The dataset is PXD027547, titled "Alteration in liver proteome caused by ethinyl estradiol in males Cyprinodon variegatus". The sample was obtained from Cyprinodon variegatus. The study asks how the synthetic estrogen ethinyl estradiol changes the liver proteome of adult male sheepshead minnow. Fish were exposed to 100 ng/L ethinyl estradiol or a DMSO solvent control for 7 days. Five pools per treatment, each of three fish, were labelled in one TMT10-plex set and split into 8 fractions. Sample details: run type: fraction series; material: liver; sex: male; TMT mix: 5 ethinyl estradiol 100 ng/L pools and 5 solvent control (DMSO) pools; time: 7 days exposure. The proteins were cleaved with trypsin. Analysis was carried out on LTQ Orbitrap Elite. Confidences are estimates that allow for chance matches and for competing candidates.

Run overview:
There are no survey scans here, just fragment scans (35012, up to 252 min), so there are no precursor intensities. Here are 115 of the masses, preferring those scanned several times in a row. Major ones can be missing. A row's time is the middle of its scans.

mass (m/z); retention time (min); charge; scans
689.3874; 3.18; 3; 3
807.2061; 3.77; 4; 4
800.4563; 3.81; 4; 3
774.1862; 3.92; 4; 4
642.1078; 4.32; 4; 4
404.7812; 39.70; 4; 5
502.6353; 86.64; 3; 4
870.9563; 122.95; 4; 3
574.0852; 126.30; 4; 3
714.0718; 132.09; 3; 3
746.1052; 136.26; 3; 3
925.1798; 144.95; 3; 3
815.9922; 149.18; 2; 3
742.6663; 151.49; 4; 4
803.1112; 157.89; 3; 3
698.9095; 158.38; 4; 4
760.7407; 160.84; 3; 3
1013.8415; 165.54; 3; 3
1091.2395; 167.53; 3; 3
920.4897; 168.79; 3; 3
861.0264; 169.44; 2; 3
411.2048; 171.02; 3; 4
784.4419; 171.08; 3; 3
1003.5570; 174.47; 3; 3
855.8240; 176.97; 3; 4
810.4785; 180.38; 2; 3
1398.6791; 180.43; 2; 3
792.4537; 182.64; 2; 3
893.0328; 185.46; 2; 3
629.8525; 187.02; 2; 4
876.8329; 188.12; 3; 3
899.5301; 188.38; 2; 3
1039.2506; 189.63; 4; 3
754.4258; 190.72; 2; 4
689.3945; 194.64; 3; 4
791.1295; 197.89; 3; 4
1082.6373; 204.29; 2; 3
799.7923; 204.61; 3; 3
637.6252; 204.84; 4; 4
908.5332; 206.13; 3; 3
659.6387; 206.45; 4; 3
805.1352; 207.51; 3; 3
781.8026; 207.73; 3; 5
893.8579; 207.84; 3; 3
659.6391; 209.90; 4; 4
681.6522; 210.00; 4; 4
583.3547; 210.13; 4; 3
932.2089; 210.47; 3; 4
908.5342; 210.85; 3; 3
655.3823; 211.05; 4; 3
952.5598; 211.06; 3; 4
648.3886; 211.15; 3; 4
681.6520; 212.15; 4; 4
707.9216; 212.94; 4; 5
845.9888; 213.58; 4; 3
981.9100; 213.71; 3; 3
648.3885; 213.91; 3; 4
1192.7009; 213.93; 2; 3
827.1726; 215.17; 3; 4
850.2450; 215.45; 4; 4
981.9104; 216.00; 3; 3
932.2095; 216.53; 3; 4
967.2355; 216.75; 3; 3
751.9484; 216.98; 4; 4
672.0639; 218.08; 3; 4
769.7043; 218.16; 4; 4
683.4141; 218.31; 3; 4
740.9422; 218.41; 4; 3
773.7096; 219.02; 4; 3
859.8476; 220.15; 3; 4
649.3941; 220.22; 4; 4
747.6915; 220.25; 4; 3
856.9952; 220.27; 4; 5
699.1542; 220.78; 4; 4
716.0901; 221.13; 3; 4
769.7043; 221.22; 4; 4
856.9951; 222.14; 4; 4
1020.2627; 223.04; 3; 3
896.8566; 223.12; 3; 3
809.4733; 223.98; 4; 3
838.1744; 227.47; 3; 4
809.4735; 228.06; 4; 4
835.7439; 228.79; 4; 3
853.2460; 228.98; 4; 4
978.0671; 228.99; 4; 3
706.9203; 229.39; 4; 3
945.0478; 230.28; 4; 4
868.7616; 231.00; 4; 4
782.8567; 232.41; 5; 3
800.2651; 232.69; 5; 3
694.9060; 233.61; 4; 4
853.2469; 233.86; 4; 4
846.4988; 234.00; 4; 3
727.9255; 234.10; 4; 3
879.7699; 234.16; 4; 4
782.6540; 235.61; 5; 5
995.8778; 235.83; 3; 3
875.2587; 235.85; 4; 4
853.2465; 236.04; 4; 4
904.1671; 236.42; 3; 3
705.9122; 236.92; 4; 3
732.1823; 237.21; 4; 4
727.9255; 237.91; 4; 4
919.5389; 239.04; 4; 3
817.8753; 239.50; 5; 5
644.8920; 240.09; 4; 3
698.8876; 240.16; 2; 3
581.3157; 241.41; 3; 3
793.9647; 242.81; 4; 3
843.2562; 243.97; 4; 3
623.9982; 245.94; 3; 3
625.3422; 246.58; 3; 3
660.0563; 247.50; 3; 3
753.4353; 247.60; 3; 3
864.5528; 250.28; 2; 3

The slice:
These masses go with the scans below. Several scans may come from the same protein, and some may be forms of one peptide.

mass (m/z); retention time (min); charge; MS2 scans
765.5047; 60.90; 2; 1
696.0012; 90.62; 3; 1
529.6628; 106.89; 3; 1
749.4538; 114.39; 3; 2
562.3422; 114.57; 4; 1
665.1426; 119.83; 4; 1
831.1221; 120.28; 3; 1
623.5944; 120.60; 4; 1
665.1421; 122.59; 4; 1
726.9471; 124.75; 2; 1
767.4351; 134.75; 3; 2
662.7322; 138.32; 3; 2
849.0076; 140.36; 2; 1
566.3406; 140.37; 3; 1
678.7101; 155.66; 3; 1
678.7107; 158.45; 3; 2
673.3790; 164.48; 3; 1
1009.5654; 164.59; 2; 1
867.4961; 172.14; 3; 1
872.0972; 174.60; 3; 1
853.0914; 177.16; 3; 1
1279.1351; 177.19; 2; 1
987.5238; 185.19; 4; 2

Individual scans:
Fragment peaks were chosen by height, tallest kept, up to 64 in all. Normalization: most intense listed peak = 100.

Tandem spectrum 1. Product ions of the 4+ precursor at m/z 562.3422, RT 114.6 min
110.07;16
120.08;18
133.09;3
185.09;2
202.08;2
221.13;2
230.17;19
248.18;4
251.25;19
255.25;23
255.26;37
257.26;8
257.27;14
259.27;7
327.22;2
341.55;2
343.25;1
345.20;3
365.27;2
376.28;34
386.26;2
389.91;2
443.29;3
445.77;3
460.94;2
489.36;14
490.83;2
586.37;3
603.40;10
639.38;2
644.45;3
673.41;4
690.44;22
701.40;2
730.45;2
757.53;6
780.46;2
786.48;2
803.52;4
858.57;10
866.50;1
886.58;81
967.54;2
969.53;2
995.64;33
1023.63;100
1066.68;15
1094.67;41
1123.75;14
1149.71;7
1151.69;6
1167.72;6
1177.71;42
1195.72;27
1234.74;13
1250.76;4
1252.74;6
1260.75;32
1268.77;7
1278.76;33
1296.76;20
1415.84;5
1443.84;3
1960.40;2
Sequences that fit:
- (tmt)-GK(tmt)LEHATTFLSNLK(tmt) (very strong)
Matched peaks:
* 376.28 = y1
* 489.36 = y2
* 603.40 = y3
* 690.44 = y4
* 803.52 = y5
* 644.45 = b2
* 757.53 = b3
* 886.58 = b4
* 1023.63 = b5
* 1094.67 = b6
* 1195.72 = b7
* 1296.76 = b8
* 1443.84 = b9
* 586.37 = y3-NH3
* 673.41 = y4-NH3
* 786.48 = y5-NH3
* 1177.71 = b7-H2O
* 1278.76 = b8-H2O
* 995.64 = a5
* 1066.68 = a6
* 1167.72 = a7
* 1268.77 = a8
* 1415.84 = a9
* 202.08 = SN internal
* 110.07 = imm H
* 120.08 = imm F
* 230.17 = intact tag

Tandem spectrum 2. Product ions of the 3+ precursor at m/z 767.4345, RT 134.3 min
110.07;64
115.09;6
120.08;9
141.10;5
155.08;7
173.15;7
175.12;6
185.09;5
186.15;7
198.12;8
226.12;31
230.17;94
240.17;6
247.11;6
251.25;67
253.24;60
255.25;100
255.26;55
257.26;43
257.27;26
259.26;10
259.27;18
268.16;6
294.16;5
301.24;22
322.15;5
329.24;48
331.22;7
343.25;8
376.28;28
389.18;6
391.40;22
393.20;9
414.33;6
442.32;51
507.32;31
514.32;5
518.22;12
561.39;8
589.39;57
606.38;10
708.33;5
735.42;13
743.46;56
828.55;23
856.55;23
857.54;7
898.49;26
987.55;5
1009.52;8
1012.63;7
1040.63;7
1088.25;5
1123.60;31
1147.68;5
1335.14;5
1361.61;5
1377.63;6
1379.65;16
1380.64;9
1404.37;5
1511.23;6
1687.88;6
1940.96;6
Sequences that fit:
- (tmt)-VIFPGLPSHPQYEVMK(tmt) (very strong)
Matched peaks:
* 376.28 = y1
* 507.32 = y2
* 606.38 = y3
* 735.42 = y4
* 898.49 = y5
* 1123.60 = y7
* 329.24 = b1
* 442.32 = b2
* 589.39 = b3
* 743.46 = b5
* 856.55 = b6
* 1040.63 = b8
* 1009.52 = y6-NH3
* 301.24 = a1
* 414.33 = a2
* 561.39 = a3
* 828.55 = a6
* 1012.63 = a8
* 268.16 = PGL internal
* 322.15 = PSH internal
* 389.18 = PQY internal
* 518.22 = PQYE internal
* 110.07 = imm H
* 120.08 = imm F
* 230.17 = intact tag

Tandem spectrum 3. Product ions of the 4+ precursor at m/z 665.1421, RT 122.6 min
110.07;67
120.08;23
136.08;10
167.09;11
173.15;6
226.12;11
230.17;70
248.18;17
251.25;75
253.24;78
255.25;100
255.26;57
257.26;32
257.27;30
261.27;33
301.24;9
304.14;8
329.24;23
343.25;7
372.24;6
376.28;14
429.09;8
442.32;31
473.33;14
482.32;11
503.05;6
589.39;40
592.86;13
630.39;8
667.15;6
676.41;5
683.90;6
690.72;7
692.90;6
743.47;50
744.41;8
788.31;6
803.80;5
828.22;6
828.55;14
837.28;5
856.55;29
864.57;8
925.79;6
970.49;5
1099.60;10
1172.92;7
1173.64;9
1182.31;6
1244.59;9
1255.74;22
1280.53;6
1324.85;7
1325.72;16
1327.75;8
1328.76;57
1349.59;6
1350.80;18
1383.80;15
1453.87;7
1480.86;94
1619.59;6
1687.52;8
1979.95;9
Relative to scan 2, the neutral mass is about 357.26 Da heavier. The peaks in common include that scan's b1, b2, b3, b5, b6 and y1. Moved by the same mass: that scan's y2 to 864.57 (y3 here), y5 to 1255.74 (y6 here), y7 to 1480.86 (y8 here).
Sequences that fit:
- (tmt)-VIFPGLPSHPQYEVMK(tmt)K(tmt) (very strong)
Matched peaks:
* 376.28 = y1
* 864.57 = y3
* 482.32 = y4 2+
* 1255.74 = y6
* 1383.80 = y7
* 1480.86 = y8
* 329.24 = b1
* 442.32 = b2
* 589.39 = b3
* 743.47 = b5
* 856.55 = b6
* 683.90 = y7-NH3 2+
* 1099.60 = y15-H2O 2+
* 692.90 = b11-H2O 2+
* 301.24 = a1
* 110.07 = imm H
* 120.08 = imm F
* 136.08 = imm Y
* 230.17 = intact tag

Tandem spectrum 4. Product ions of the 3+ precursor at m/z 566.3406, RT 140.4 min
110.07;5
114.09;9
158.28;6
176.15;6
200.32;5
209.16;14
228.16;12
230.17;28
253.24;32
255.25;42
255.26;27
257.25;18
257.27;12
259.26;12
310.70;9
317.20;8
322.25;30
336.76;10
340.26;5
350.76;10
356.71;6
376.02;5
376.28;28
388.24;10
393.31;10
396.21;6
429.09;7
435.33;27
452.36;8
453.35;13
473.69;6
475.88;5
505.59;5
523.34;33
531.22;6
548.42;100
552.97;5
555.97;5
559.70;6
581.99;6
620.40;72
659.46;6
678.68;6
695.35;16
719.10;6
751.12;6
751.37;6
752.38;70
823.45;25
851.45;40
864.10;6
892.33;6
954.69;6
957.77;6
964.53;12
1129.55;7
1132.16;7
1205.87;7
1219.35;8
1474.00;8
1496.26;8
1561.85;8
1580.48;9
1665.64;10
Sequences that fit:
- (tmt)-SAGYSGVLIPFK(tmt) (very strong)
Matched peaks:
* 376.28 = y1
* 523.34 = y2
* 620.40 = y3
* 310.70 = y3 2+
* 317.20 = b1
* 388.24 = b2
* 695.35 = b5
* 752.38 = b6
* 851.45 = b7
* 964.53 = b8
* 823.45 = a7
* 230.17 = intact tag

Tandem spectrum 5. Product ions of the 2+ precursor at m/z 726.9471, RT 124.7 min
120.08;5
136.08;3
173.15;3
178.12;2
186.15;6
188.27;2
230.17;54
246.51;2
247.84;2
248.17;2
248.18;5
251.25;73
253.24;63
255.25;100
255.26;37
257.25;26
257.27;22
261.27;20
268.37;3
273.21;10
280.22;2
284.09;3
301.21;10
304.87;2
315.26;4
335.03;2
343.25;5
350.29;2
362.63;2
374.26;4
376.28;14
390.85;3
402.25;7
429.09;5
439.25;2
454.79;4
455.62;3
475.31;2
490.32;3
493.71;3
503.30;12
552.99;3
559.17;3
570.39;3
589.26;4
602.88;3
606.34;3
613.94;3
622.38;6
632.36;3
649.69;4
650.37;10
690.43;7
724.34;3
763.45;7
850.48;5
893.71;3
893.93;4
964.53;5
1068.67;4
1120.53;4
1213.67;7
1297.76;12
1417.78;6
Compared with scan 1, the neutral mass is about 793.46 Da lighter. The peaks in common include scan 1's y1 and y4. Shifted by that mass: that scan's b6 to 301.21 (b1 here), b7 to 402.25 (b2 here), b8 to 503.30 (b3 here), b9 to 650.37 (b4 here).
Sequences that fit:
- (tmt)-ATTFLSNLK(tmt) (very strong)
Matched peaks:
* 376.28 = y1
* 690.43 = y4
* 301.21 = b1
* 402.25 = b2
* 503.30 = b3
* 650.37 = b4
* 763.45 = b5
* 850.48 = b6
* 964.53 = b7
* 632.36 = b4-H2O
* 273.21 = a1
* 374.26 = a2
* 475.31 = a3
* 622.38 = a4
* 120.08 = imm F
* 230.17 = intact tag

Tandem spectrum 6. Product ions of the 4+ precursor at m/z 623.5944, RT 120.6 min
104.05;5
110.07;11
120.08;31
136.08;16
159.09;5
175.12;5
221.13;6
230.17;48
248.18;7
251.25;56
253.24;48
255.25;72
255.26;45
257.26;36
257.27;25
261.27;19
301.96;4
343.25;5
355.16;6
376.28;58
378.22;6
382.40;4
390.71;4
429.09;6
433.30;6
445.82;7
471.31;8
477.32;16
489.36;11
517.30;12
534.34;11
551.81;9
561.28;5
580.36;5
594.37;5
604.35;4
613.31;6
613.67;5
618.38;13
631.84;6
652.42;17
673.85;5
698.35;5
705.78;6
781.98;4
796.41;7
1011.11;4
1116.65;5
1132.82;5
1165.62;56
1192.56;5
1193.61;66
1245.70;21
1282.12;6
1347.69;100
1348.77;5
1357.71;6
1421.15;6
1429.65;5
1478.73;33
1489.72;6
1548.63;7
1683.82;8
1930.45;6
Sequences that fit:
- (tmt)-K(tmt)QC(cam)TGC(cam)PGMITFYIK(tmt) (very strong)
Matched peaks:
* 376.28 = y1
* 489.36 = y2
* 652.42 = y3
* 517.30 = b5 2+
* 1193.61 = b6
* 1347.69 = b8
* 1478.73 = b9
* 796.41 = b10 2+
* 1165.62 = a6
* 104.05 = imm M
* 120.08 = imm F
* 136.08 = imm Y
* 230.17 = intact tag

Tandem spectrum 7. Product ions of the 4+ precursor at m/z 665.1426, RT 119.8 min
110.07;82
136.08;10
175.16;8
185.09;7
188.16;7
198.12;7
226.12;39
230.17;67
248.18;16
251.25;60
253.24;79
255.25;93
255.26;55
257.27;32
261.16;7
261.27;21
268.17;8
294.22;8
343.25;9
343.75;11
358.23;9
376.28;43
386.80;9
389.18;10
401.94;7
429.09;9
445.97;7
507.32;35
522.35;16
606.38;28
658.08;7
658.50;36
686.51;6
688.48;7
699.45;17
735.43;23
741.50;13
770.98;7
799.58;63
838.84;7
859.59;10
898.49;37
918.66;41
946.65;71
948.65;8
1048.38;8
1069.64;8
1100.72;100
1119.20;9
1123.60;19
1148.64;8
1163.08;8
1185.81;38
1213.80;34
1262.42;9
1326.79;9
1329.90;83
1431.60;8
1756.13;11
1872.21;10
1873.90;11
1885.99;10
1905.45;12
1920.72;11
Compared with scan 2, this peptide measures about 357.26 Da heavier. The peaks in common include scan 2's y1, y2, y3, y4, y5 and y7. Moved by the same mass: scan 2's b1 to 686.51 (b2 here), b2 to 799.58 (b3 here), b3 to 946.65 (b4 here), b5 to 1100.72 (b6 here), b6 to 1213.80 (b7 here).
Sequences that fit:
- (tmt)-K(tmt)VIFPGLPSHPQYEVMK(tmt) (very strong)
Matched peaks:
* 376.28 = y1
* 507.32 = y2
* 606.38 = y3
* 735.43 = y4
* 898.49 = y5
* 1123.60 = y7
* 294.22 = b1 2+
* 686.51 = b2
* 343.75 = b2 2+
* 799.58 = b3
* 946.65 = b4
* 522.35 = b5 2+
* 1100.72 = b6
* 1213.80 = b7
* 699.45 = b9 2+
* 658.50 = a2
* 918.66 = a4
* 1185.81 = a7
* 185.09 = PS internal
* 198.12 = PQ-CO internal
* 226.12 = PQ internal
* 268.17 = PGL internal
* 389.18 = PQY internal
* 110.07 = imm H
* 136.08 = imm Y
* 230.17 = intact tag

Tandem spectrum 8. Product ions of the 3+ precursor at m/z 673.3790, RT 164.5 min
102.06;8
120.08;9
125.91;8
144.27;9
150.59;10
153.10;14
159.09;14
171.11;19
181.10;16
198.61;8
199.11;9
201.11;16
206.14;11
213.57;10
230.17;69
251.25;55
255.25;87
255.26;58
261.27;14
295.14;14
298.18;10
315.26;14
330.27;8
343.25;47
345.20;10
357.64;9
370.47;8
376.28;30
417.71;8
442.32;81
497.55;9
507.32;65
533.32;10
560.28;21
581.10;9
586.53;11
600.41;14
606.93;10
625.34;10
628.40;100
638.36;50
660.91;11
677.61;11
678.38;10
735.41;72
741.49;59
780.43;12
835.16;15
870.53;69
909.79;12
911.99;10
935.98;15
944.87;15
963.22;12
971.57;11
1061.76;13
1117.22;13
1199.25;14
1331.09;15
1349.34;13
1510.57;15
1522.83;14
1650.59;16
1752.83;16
Sequences that fit:
- (tmt)-LVWLETPTNPMMK(tmt) (very strong)
Matched peaks:
* 376.28 = y1
* 507.32 = y2
* 638.36 = y3
* 735.41 = y4
* 343.25 = b1
* 442.32 = b2
* 628.40 = b3
* 741.49 = b4
* 870.53 = b5
* 971.57 = b6
* 315.26 = a1
* 600.41 = a3
* 171.11 = TP-CO internal
* 181.10 = TP-H2O internal
* 199.11 = TP internal
* 102.06 = imm E
* 159.09 = imm W
* 230.17 = intact tag

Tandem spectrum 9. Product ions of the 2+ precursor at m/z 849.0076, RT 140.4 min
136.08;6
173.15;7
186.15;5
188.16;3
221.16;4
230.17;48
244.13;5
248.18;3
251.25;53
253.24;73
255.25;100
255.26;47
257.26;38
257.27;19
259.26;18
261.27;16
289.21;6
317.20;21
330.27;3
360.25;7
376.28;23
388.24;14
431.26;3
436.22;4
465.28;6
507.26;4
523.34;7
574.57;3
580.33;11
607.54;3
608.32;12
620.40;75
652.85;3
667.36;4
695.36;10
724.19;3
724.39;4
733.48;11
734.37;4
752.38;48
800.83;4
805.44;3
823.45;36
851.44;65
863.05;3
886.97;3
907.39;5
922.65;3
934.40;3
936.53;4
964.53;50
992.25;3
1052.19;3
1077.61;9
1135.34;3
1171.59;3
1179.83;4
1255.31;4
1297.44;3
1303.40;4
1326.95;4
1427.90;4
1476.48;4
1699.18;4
The same neutral mass as scan 4, at another charge and at about the same time. Shared peaks include that scan's b2, b5, b6, b7, b8, y1, y2 and y3.
Sequences that fit:
- (tmt)-SAGYSGVLIPFK(tmt) (very strong)
Matched peaks:
* 376.28 = y1
* 523.34 = y2
* 620.40 = y3
* 733.48 = y4
* 317.20 = b1
* 388.24 = b2
* 608.32 = b4
* 695.36 = b5
* 752.38 = b6
* 851.44 = b7
* 964.53 = b8
* 1077.61 = b9
* 734.37 = b6-H2O
* 289.21 = a1
* 360.25 = a2
* 580.33 = a4
* 667.36 = a5
* 724.39 = a6
* 823.45 = a7
* 936.53 = a8
* 244.13 = SGV internal
* 136.08 = imm Y
* 230.17 = intact tag

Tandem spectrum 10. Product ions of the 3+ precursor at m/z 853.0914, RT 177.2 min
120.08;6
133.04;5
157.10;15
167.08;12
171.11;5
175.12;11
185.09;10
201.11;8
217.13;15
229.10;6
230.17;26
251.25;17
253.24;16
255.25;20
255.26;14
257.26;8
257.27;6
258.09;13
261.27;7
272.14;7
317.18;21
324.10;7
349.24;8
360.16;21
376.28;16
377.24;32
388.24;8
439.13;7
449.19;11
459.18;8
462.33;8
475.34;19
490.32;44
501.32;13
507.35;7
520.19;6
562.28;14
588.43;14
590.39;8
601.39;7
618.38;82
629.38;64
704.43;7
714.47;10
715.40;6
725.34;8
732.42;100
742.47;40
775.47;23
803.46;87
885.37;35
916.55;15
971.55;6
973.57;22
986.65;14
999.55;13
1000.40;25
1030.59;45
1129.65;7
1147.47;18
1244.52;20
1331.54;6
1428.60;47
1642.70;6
Sequences that fit:
- (tmt)-FLQNAIGGVPSPFDC(cam)YLC(cam)NR (very strong)
Matched peaks:
* 175.12 = y1
* 449.19 = y3
* 562.28 = y4
* 725.34 = y5
* 885.37 = y6
* 1000.40 = y7
* 1147.47 = y8
* 1244.52 = y9
* 1331.54 = y10
* 1428.60 = y11
* 377.24 = b1
* 490.32 = b2
* 618.38 = b3
* 732.42 = b4
* 803.46 = b5
* 916.55 = b6
* 973.57 = b7
* 1030.59 = b8
* 1129.65 = b9
* 272.14 = y2-NH3
* 715.40 = b4-NH3
* 349.24 = a1
* 462.33 = a2
* 590.39 = a3
* 704.43 = a4
* 775.47 = a5
* 157.10 = GV internal
* 167.08 = PS-H2O internal
* 171.11 = IG internal
* 185.09 = PS internal
* 324.10 = C(cam)Y internal
* 360.16 = PFD internal
* 439.13 = DC(cam)Y internal
* 520.19 = PFDC(cam) internal
* 120.08 = imm F
* 133.04 = imm C(cam)
* 230.17 = intact tag

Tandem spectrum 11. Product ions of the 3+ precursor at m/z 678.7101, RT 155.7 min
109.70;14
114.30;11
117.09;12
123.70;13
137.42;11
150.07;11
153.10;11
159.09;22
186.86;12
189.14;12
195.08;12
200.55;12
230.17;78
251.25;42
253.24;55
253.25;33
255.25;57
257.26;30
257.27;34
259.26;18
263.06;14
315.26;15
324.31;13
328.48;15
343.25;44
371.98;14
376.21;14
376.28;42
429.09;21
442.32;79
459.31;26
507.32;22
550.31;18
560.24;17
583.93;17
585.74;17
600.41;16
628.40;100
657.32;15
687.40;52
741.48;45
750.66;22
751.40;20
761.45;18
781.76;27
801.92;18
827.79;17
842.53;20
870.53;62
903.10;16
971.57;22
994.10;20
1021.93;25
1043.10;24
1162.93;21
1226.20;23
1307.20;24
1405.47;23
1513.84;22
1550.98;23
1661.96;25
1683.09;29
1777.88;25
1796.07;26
Compared with scan 8, the neutral mass is about 15.99 Da heavier. The peaks in common include scan 8's b1, b2, b3, b4, b5, b6, y1 and y2. Moved by the same mass: that scan's y4 to 751.40.
Sequences that fit:
- (tmt)-LVWLETPTNPM(ox)MK(tmt) (very strong)
Matched peaks:
* 376.28 = y1
* 507.32 = y2
* 751.40 = y4
* 376.21 = y4 2+
* 343.25 = b1
* 442.32 = b2
* 628.40 = b3
* 741.48 = b4
* 870.53 = b5
* 971.57 = b6
* 687.40 = y4-CH4SO
* 315.26 = a1
* 600.41 = a3
* 842.53 = a5
* 159.09 = imm W
* 230.17 = intact tag

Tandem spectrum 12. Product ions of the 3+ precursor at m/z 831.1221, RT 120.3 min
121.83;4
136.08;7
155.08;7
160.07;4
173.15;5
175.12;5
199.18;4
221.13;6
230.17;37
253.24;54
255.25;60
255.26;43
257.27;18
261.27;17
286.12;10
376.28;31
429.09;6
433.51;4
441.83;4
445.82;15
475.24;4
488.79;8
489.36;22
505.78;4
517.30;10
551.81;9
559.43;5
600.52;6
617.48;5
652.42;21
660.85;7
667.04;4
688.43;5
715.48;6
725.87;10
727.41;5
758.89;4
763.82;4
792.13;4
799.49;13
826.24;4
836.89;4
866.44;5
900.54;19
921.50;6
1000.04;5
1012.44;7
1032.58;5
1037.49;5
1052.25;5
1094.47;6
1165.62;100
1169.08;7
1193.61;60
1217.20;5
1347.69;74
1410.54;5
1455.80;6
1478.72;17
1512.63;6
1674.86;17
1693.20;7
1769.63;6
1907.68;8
The same neutral mass as scan 6, at another charge and at about the same time. Shared peaks include that scan's b5 2+, b6, b8, b9, y1, y2 and y3.
Sequences that fit:
- (tmt)-K(tmt)QC(cam)TGC(cam)PGMITFYIK(tmt) (very strong)
Matched peaks:
* 376.28 = y1
* 489.36 = y2
* 652.42 = y3
* 799.49 = y4
* 900.54 = y5
* 715.48 = b2
* 488.79 = b4 2+
* 517.30 = b5 2+
* 1193.61 = b6
* 1347.69 = b8
* 1478.72 = b9
* 1674.86 = b11-H2O
* 559.43 = a1
* 1165.62 = a6
* 286.12 = PGM internal
* 136.08 = imm Y
* 230.17 = intact tag

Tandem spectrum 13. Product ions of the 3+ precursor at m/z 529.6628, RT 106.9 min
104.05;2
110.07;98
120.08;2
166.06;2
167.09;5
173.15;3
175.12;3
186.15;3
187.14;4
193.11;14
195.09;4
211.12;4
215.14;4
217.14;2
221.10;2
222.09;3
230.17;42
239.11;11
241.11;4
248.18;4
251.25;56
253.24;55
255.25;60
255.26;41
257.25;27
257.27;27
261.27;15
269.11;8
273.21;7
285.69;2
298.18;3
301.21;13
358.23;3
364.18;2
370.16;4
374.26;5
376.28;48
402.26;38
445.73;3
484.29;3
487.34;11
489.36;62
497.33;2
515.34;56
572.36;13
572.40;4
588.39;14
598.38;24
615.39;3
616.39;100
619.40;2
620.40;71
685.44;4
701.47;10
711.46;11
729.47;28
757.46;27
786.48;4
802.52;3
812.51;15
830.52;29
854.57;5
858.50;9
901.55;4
Sequences that fit:
- (tmt)-ATLTITHMLK(tmt) (very strong)
Matched peaks:
* 376.28 = y1
* 489.36 = y2
* 620.40 = y3
* 757.46 = y4
* 858.50 = y5
* 301.21 = b1
* 402.26 = b2
* 515.34 = b3
* 616.39 = b4
* 729.47 = b5
* 830.52 = b6
* 484.29 = b7 2+
* 497.33 = b3-H2O
* 598.38 = b4-H2O
* 711.46 = b5-H2O
* 812.51 = b6-H2O
* 273.21 = a1
* 374.26 = a2
* 487.34 = a3
* 588.39 = a4
* 701.47 = a5
* 802.52 = a6
* 187.14 = TL-CO internal
* 211.12 = TH-CO internal
* 215.14 = TL internal
* 221.10 = TH-H2O internal
* 239.11 = TH internal
* 241.11 = HM-CO internal
* 269.11 = HM internal
* 370.16 = THM internal
* 104.05 = imm M
* 110.07 = imm H
* 230.17 = intact tag

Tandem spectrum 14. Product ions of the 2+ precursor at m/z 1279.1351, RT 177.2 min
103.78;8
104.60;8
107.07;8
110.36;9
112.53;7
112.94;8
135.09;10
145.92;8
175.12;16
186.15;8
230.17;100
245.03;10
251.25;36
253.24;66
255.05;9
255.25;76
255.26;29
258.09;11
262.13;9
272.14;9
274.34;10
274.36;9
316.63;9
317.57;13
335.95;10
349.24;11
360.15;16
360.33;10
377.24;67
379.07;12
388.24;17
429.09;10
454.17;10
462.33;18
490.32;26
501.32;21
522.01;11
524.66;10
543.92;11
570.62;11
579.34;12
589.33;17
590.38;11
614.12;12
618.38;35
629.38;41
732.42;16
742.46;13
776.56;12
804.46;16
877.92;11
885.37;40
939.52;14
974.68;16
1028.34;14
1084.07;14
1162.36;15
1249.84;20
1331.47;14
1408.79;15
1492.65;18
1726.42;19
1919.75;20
Same neutral mass as scan 10, at another charge and at about the same time. Recurring here: scan 10's b1, b2, b3, b4, y1 and y6.
Sequences that fit:
- (tmt)-FLQNAIGGVPSPFDC(cam)YLC(cam)NR (strong)
Matched peaks:
* 175.12 = y1
* 885.37 = y6
* 377.24 = b1
* 490.32 = b2
* 618.38 = b3
* 732.42 = b4
* 272.14 = y2-NH3
* 349.24 = a1
* 462.33 = a2
* 590.38 = a3
* 360.15 = PFD internal
* 230.17 = intact tag

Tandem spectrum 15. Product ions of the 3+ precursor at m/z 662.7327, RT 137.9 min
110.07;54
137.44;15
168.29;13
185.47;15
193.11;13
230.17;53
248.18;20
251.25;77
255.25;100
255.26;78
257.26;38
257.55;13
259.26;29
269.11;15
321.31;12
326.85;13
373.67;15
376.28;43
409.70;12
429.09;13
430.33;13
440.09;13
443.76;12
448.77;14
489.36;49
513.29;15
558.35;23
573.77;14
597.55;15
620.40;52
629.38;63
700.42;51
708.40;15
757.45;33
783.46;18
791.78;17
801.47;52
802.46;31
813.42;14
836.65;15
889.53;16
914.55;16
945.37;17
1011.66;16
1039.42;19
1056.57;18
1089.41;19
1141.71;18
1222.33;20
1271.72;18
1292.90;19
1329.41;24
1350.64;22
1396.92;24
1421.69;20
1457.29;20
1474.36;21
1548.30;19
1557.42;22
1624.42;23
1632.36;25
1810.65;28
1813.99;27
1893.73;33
Compared with scan 13, the neutral mass is about 399.21 Da heavier. The peaks in common include that scan's y1, y2 and y3. Shifted by that mass: that scan's b1 to 700.42 (b6 here), b2 to 801.47 (b7 here), b3 to 914.55 (b8 here).
Sequences that fit:
- (tmt)-ASGLAATLTITHMLK(tmt) (very strong)
Matched peaks:
* 376.28 = y1
* 489.36 = y2
* 620.40 = y3
* 558.35 = b4
* 629.38 = b5
* 700.42 = b6
* 801.47 = b7
* 914.55 = b8
* 783.46 = b7-H2O
* 110.07 = imm H
* 230.17 = intact tag

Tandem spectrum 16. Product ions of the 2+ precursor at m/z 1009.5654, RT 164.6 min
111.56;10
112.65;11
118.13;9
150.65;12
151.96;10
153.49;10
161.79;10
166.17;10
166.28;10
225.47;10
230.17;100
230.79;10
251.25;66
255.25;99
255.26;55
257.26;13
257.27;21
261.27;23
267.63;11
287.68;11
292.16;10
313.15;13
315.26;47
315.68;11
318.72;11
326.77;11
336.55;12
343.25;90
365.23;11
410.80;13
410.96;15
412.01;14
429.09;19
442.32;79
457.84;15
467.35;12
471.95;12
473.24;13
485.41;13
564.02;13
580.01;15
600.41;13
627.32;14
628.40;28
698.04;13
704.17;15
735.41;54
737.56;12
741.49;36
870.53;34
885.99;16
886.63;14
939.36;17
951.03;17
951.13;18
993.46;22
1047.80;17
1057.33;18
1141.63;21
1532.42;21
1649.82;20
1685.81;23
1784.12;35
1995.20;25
Same neutral mass as scan 8, in a different charge state and at about the same time. Recurring here: that scan's b1, b2, b3, b4, b5 and y4.
Sequences that fit:
- (tmt)-LVWLETPTNPMMK(tmt) (very strong)
Matched peaks:
* 735.41 = y4
* 343.25 = b1
* 442.32 = b2
* 628.40 = b3
* 741.49 = b4
* 870.53 = b5
* 315.26 = a1
* 600.41 = a3
* 313.15 = PTN internal
* 230.17 = intact tag

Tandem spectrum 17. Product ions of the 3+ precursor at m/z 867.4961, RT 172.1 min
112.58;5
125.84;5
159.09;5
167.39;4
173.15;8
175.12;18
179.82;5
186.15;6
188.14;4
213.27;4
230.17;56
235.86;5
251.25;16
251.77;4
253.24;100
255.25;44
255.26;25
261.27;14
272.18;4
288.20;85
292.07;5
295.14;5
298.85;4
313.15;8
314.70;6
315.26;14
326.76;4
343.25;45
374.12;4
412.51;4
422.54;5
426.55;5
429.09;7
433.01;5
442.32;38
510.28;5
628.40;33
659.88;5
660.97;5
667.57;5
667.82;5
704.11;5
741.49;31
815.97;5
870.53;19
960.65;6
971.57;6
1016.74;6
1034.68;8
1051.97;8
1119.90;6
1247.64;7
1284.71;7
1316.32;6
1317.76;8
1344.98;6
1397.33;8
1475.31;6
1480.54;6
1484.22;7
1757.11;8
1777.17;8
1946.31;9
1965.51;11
Against scan 16, this peptide measures about 582.35 Da heavier. Recurring here: scan 16's b1, b2, b3, b4 and b5. Shifted by that mass: that scan's y4 to 1317.76 (y9 here).
Sequences that fit:
- (tmt)-LVWLETPTNPMMK(tmt)VVDIR (very strong)
Matched peaks:
* 175.12 = y1
* 288.20 = y2
* 1317.76 = y9
* 343.25 = b1
* 442.32 = b2
* 628.40 = b3
* 741.49 = b4
* 870.53 = b5
* 971.57 = b6
* 315.26 = a1
* 295.14 = PTN-H2O internal
* 313.15 = PTN internal
* 159.09 = imm W
* 230.17 = intact tag

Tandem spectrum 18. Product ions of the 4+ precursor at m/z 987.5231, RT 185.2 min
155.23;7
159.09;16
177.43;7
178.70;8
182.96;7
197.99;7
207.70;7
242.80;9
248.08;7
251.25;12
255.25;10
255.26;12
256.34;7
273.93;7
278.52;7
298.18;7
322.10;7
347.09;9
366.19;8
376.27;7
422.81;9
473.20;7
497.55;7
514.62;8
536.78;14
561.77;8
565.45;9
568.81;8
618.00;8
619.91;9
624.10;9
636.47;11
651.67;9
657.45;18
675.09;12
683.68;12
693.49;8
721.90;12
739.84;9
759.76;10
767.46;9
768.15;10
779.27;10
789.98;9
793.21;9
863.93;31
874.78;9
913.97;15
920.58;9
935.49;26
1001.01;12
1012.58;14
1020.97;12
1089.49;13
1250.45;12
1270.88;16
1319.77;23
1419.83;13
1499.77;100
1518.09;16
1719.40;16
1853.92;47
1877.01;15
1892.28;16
Sequences that fit:
- (tmt)-SFATDAIHIGQEPEQWTSMAVVPPISLSTTFK(tmt) (weak)
Matched peaks:
* 376.27 = y1
* 1012.58 = y7
* 1319.77 = y10
* 935.49 = b7
* 536.78 = b8 2+
* 1499.77 = b12
* 1853.92 = b15
* 298.18 = PIS internal
* 159.09 = imm W

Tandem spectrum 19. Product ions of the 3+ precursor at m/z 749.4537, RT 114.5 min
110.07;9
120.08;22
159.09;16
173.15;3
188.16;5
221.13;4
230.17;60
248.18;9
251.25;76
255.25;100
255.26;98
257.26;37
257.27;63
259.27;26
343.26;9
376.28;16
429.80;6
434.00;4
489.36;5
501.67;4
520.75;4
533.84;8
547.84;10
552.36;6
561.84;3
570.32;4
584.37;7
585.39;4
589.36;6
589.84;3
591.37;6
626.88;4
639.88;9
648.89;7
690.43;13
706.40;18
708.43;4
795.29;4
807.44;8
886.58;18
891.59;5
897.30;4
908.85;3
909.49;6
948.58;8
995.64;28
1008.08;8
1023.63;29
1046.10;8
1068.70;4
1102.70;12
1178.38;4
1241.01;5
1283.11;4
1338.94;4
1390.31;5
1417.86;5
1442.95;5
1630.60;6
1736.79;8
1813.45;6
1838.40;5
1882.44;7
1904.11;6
Same neutral mass as scan 1, in a different charge state and at about the same time. The peaks in common include scan 1's b4, b5, y1, y2 and y4.
Sequences that fit:
- (tmt)-GK(tmt)LEHATTFLSNLK(tmt) (very strong)
Matched peaks:
* 376.28 = y1
* 489.36 = y2
* 690.43 = y4
* 886.58 = b4
* 1023.63 = b5
* 547.84 = b6 2+
* 648.89 = b8 2+
* 585.39 = y3-H2O
* 589.36 = b7-H2O 2+
* 639.88 = b8-H2O 2+
* 995.64 = a5
* 110.07 = imm H
* 120.08 = imm F
* 230.17 = intact tag

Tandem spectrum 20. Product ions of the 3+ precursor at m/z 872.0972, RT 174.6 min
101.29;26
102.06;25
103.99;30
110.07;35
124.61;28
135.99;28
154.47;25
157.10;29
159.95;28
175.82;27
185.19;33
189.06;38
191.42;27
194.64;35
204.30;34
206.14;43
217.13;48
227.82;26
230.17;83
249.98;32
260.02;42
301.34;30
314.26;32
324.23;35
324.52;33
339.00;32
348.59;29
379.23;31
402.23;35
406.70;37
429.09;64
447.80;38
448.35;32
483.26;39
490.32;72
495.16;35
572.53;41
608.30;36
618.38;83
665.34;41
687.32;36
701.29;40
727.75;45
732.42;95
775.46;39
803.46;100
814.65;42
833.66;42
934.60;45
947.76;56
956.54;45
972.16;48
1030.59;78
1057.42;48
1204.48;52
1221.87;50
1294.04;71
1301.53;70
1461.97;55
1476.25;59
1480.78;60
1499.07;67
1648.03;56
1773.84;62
Sequences that fit:
- (tmt)-FLQNAIGGVPSPFD(cam)C(cam)YLC(cam)NR (very weak)
Matched peaks:
* 1057.42 = y7
* 1204.48 = y8
* 1301.53 = y9
* 490.32 = b2
* 618.38 = b3
* 732.42 = b4
* 803.46 = b5
* 1030.59 = b8
* 956.54 = b7-NH3
* 775.46 = a5
* 230.17 = intact tag

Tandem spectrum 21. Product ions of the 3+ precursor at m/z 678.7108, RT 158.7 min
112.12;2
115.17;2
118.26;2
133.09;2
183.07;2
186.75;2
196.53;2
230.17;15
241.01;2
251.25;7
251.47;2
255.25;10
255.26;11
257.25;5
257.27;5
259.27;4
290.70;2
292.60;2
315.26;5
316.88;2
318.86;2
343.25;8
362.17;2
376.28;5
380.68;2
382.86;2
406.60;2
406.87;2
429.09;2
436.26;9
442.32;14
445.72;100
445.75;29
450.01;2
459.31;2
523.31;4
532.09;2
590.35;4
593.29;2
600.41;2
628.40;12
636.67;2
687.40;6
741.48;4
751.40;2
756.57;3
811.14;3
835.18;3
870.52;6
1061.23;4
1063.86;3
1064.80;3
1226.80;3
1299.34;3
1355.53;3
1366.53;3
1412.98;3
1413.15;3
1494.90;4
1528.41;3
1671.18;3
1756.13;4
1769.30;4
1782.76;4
Same precursor as scan 11, but 3 min later. A modification may sit on another residue here, which would move the fragments between the two sites. The peaks in common include scan 11's b1, b2, b3, b4, b5, y1 and y4.
Sequences that fit:
- (tmt)-LVWLETPTNPMM(ox)K(tmt) (strong)
Matched peaks:
* 376.28 = y1
* 523.31 = y2
* 751.40 = y4
* 343.25 = b1
* 442.32 = b2
* 628.40 = b3
* 741.48 = b4
* 870.52 = b5
* 459.31 = y2-CH4SO
* 590.35 = y3-CH4SO
* 687.40 = y4-CH4SO
* 315.26 = a1
* 600.41 = a3
* 230.17 = intact tag

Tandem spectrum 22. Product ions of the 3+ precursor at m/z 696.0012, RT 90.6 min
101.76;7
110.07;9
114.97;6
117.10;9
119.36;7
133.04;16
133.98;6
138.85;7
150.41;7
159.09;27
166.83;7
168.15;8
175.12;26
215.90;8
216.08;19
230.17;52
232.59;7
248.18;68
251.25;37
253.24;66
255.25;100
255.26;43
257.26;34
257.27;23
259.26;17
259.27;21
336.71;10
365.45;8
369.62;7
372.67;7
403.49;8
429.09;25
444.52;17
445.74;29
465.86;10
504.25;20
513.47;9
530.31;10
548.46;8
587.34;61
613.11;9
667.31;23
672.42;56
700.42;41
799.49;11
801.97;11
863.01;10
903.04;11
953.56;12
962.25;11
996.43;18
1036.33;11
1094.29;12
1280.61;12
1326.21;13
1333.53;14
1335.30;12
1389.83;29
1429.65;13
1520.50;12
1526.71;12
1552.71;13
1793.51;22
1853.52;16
Sequences that fit:
- K(tmt)GDGIVC(cam)MDDVYGGTNR (strong)
Matched peaks:
* 175.12 = y1
* 504.25 = y5
* 667.31 = y6
* 996.43 = y9
* 530.31 = b3
* 587.34 = b4
* 700.42 = b5
* 799.49 = b6
* 672.42 = a5
* 133.04 = imm C(cam)
* 230.17 = intact tag

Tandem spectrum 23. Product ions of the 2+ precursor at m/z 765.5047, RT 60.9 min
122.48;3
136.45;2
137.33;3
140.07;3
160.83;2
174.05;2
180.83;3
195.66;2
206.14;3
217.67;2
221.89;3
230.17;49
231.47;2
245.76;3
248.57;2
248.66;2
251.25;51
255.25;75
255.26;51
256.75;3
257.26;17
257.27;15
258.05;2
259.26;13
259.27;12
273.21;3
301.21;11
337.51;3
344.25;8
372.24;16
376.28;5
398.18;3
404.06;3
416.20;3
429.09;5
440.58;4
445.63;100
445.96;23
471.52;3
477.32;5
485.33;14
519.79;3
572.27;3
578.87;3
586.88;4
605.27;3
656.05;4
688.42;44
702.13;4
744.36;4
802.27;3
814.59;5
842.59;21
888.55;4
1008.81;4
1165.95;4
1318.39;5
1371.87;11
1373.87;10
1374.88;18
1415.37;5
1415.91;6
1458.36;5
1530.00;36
Sequences that fit:
- (tmt)-AALK(tmt)PNTK(tmt) (very strong)
Matched peaks:
* 376.28 = y1
* 477.32 = y2
* 688.42 = y4
* 301.21 = b1
* 372.24 = b2
* 485.33 = b3
* 842.59 = b4
* 273.21 = a1
* 344.25 = a2
* 814.59 = a4
* 1530.00 = prec
* 230.17 = intact tag

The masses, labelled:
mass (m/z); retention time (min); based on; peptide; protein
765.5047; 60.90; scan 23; (tmt)-AALK(tmt)PNTK(tmt); Cystathionine gamma-lyase (A0A3Q2CUV2)
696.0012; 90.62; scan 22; K(tmt)GDGIVC(cam)MDDVYGGTNR; Cystathionine gamma-lyase (A0A3Q2CUV2)
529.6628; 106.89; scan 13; (tmt)-ATLTITHMLK(tmt); Cystathionine gamma-lyase (A0A3Q2CUV2)
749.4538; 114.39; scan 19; (tmt)-GK(tmt)LEHATTFLSNLK(tmt); Cystathionine gamma-lyase (A0A3Q2CUV2)
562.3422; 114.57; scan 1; (tmt)-GK(tmt)LEHATTFLSNLK(tmt); Cystathionine gamma-lyase (A0A3Q2CUV2)
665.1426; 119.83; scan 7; (tmt)-K(tmt)VIFPGLPSHPQYEVMK(tmt); Cystathionine gamma-lyase (A0A3Q2CUV2)
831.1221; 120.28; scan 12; (tmt)-K(tmt)QC(cam)TGC(cam)PGMITFYIK(tmt); Cystathionine gamma-lyase (A0A3Q2CUV2)
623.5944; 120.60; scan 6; (tmt)-K(tmt)QC(cam)TGC(cam)PGMITFYIK(tmt); Cystathionine gamma-lyase (A0A3Q2CUV2)
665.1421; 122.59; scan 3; (tmt)-VIFPGLPSHPQYEVMK(tmt)K(tmt); Cystathionine gamma-lyase (A0A3Q2CUV2)
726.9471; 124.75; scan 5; (tmt)-ATTFLSNLK(tmt); Cystathionine gamma-lyase (A0A3Q2CUV2)
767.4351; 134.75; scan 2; (tmt)-VIFPGLPSHPQYEVMK(tmt); Cystathionine gamma-lyase (A0A3Q2CUV2)
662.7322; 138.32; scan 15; (tmt)-ASGLAATLTITHMLK(tmt); Cystathionine gamma-lyase (A0A3Q2CUV2)
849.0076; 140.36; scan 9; (tmt)-SAGYSGVLIPFK(tmt); Dehydrogenase/reductase SDR family member 11 (A0A3Q2D9Y8)
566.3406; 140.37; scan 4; (tmt)-SAGYSGVLIPFK(tmt); Dehydrogenase/reductase SDR family member 11 (A0A3Q2D9Y8)
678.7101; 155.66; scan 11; (tmt)-LVWLETPTNPM(ox)MK(tmt); Cystathionine gamma-lyase (A0A3Q2CUV2)
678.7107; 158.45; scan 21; (tmt)-LVWLETPTNPMM(ox)K(tmt); Cystathionine gamma-lyase (A0A3Q2CUV2)
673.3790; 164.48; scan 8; (tmt)-LVWLETPTNPMMK(tmt); Cystathionine gamma-lyase (A0A3Q2CUV2)
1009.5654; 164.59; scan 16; (tmt)-LVWLETPTNPMMK(tmt); Cystathionine gamma-lyase (A0A3Q2CUV2)
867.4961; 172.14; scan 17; (tmt)-LVWLETPTNPMMK(tmt)VVDIR; Cystathionine gamma-lyase (A0A3Q2CUV2)
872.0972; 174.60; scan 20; (tmt)-FLQNAIGGVPSPFD(cam)C(cam)YLC(cam)NR (only a guess); Cystathionine gamma-lyase (A0A3Q2CUV2), if the peptide is right
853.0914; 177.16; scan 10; (tmt)-FLQNAIGGVPSPFDC(cam)YLC(cam)NR; Cystathionine gamma-lyase (A0A3Q2CUV2)
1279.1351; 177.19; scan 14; (tmt)-FLQNAIGGVPSPFDC(cam)YLC(cam)NR; Cystathionine gamma-lyase (A0A3Q2CUV2)
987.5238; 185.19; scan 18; (tmt)-SFATDAIHIGQEPEQWTSMAVVPPISLSTTFK(tmt) (uncertain); Cystathionine gamma-lyase (A0A3Q2CUV2), if the peptide is right

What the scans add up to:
- Scans 1, 2, 3, 5, 6, 7, 8, 10, 11, 12, 13, 14, 15, 16, 17, 19, 21, 22 and 23: 13 peptides of Cystathionine gamma-lyase (A0A3Q2CUV2). These scans cover residues 93-124, 150-175, 244-263 and 294-339 of its 408 residues. Scans 18 and 20 may belong here too.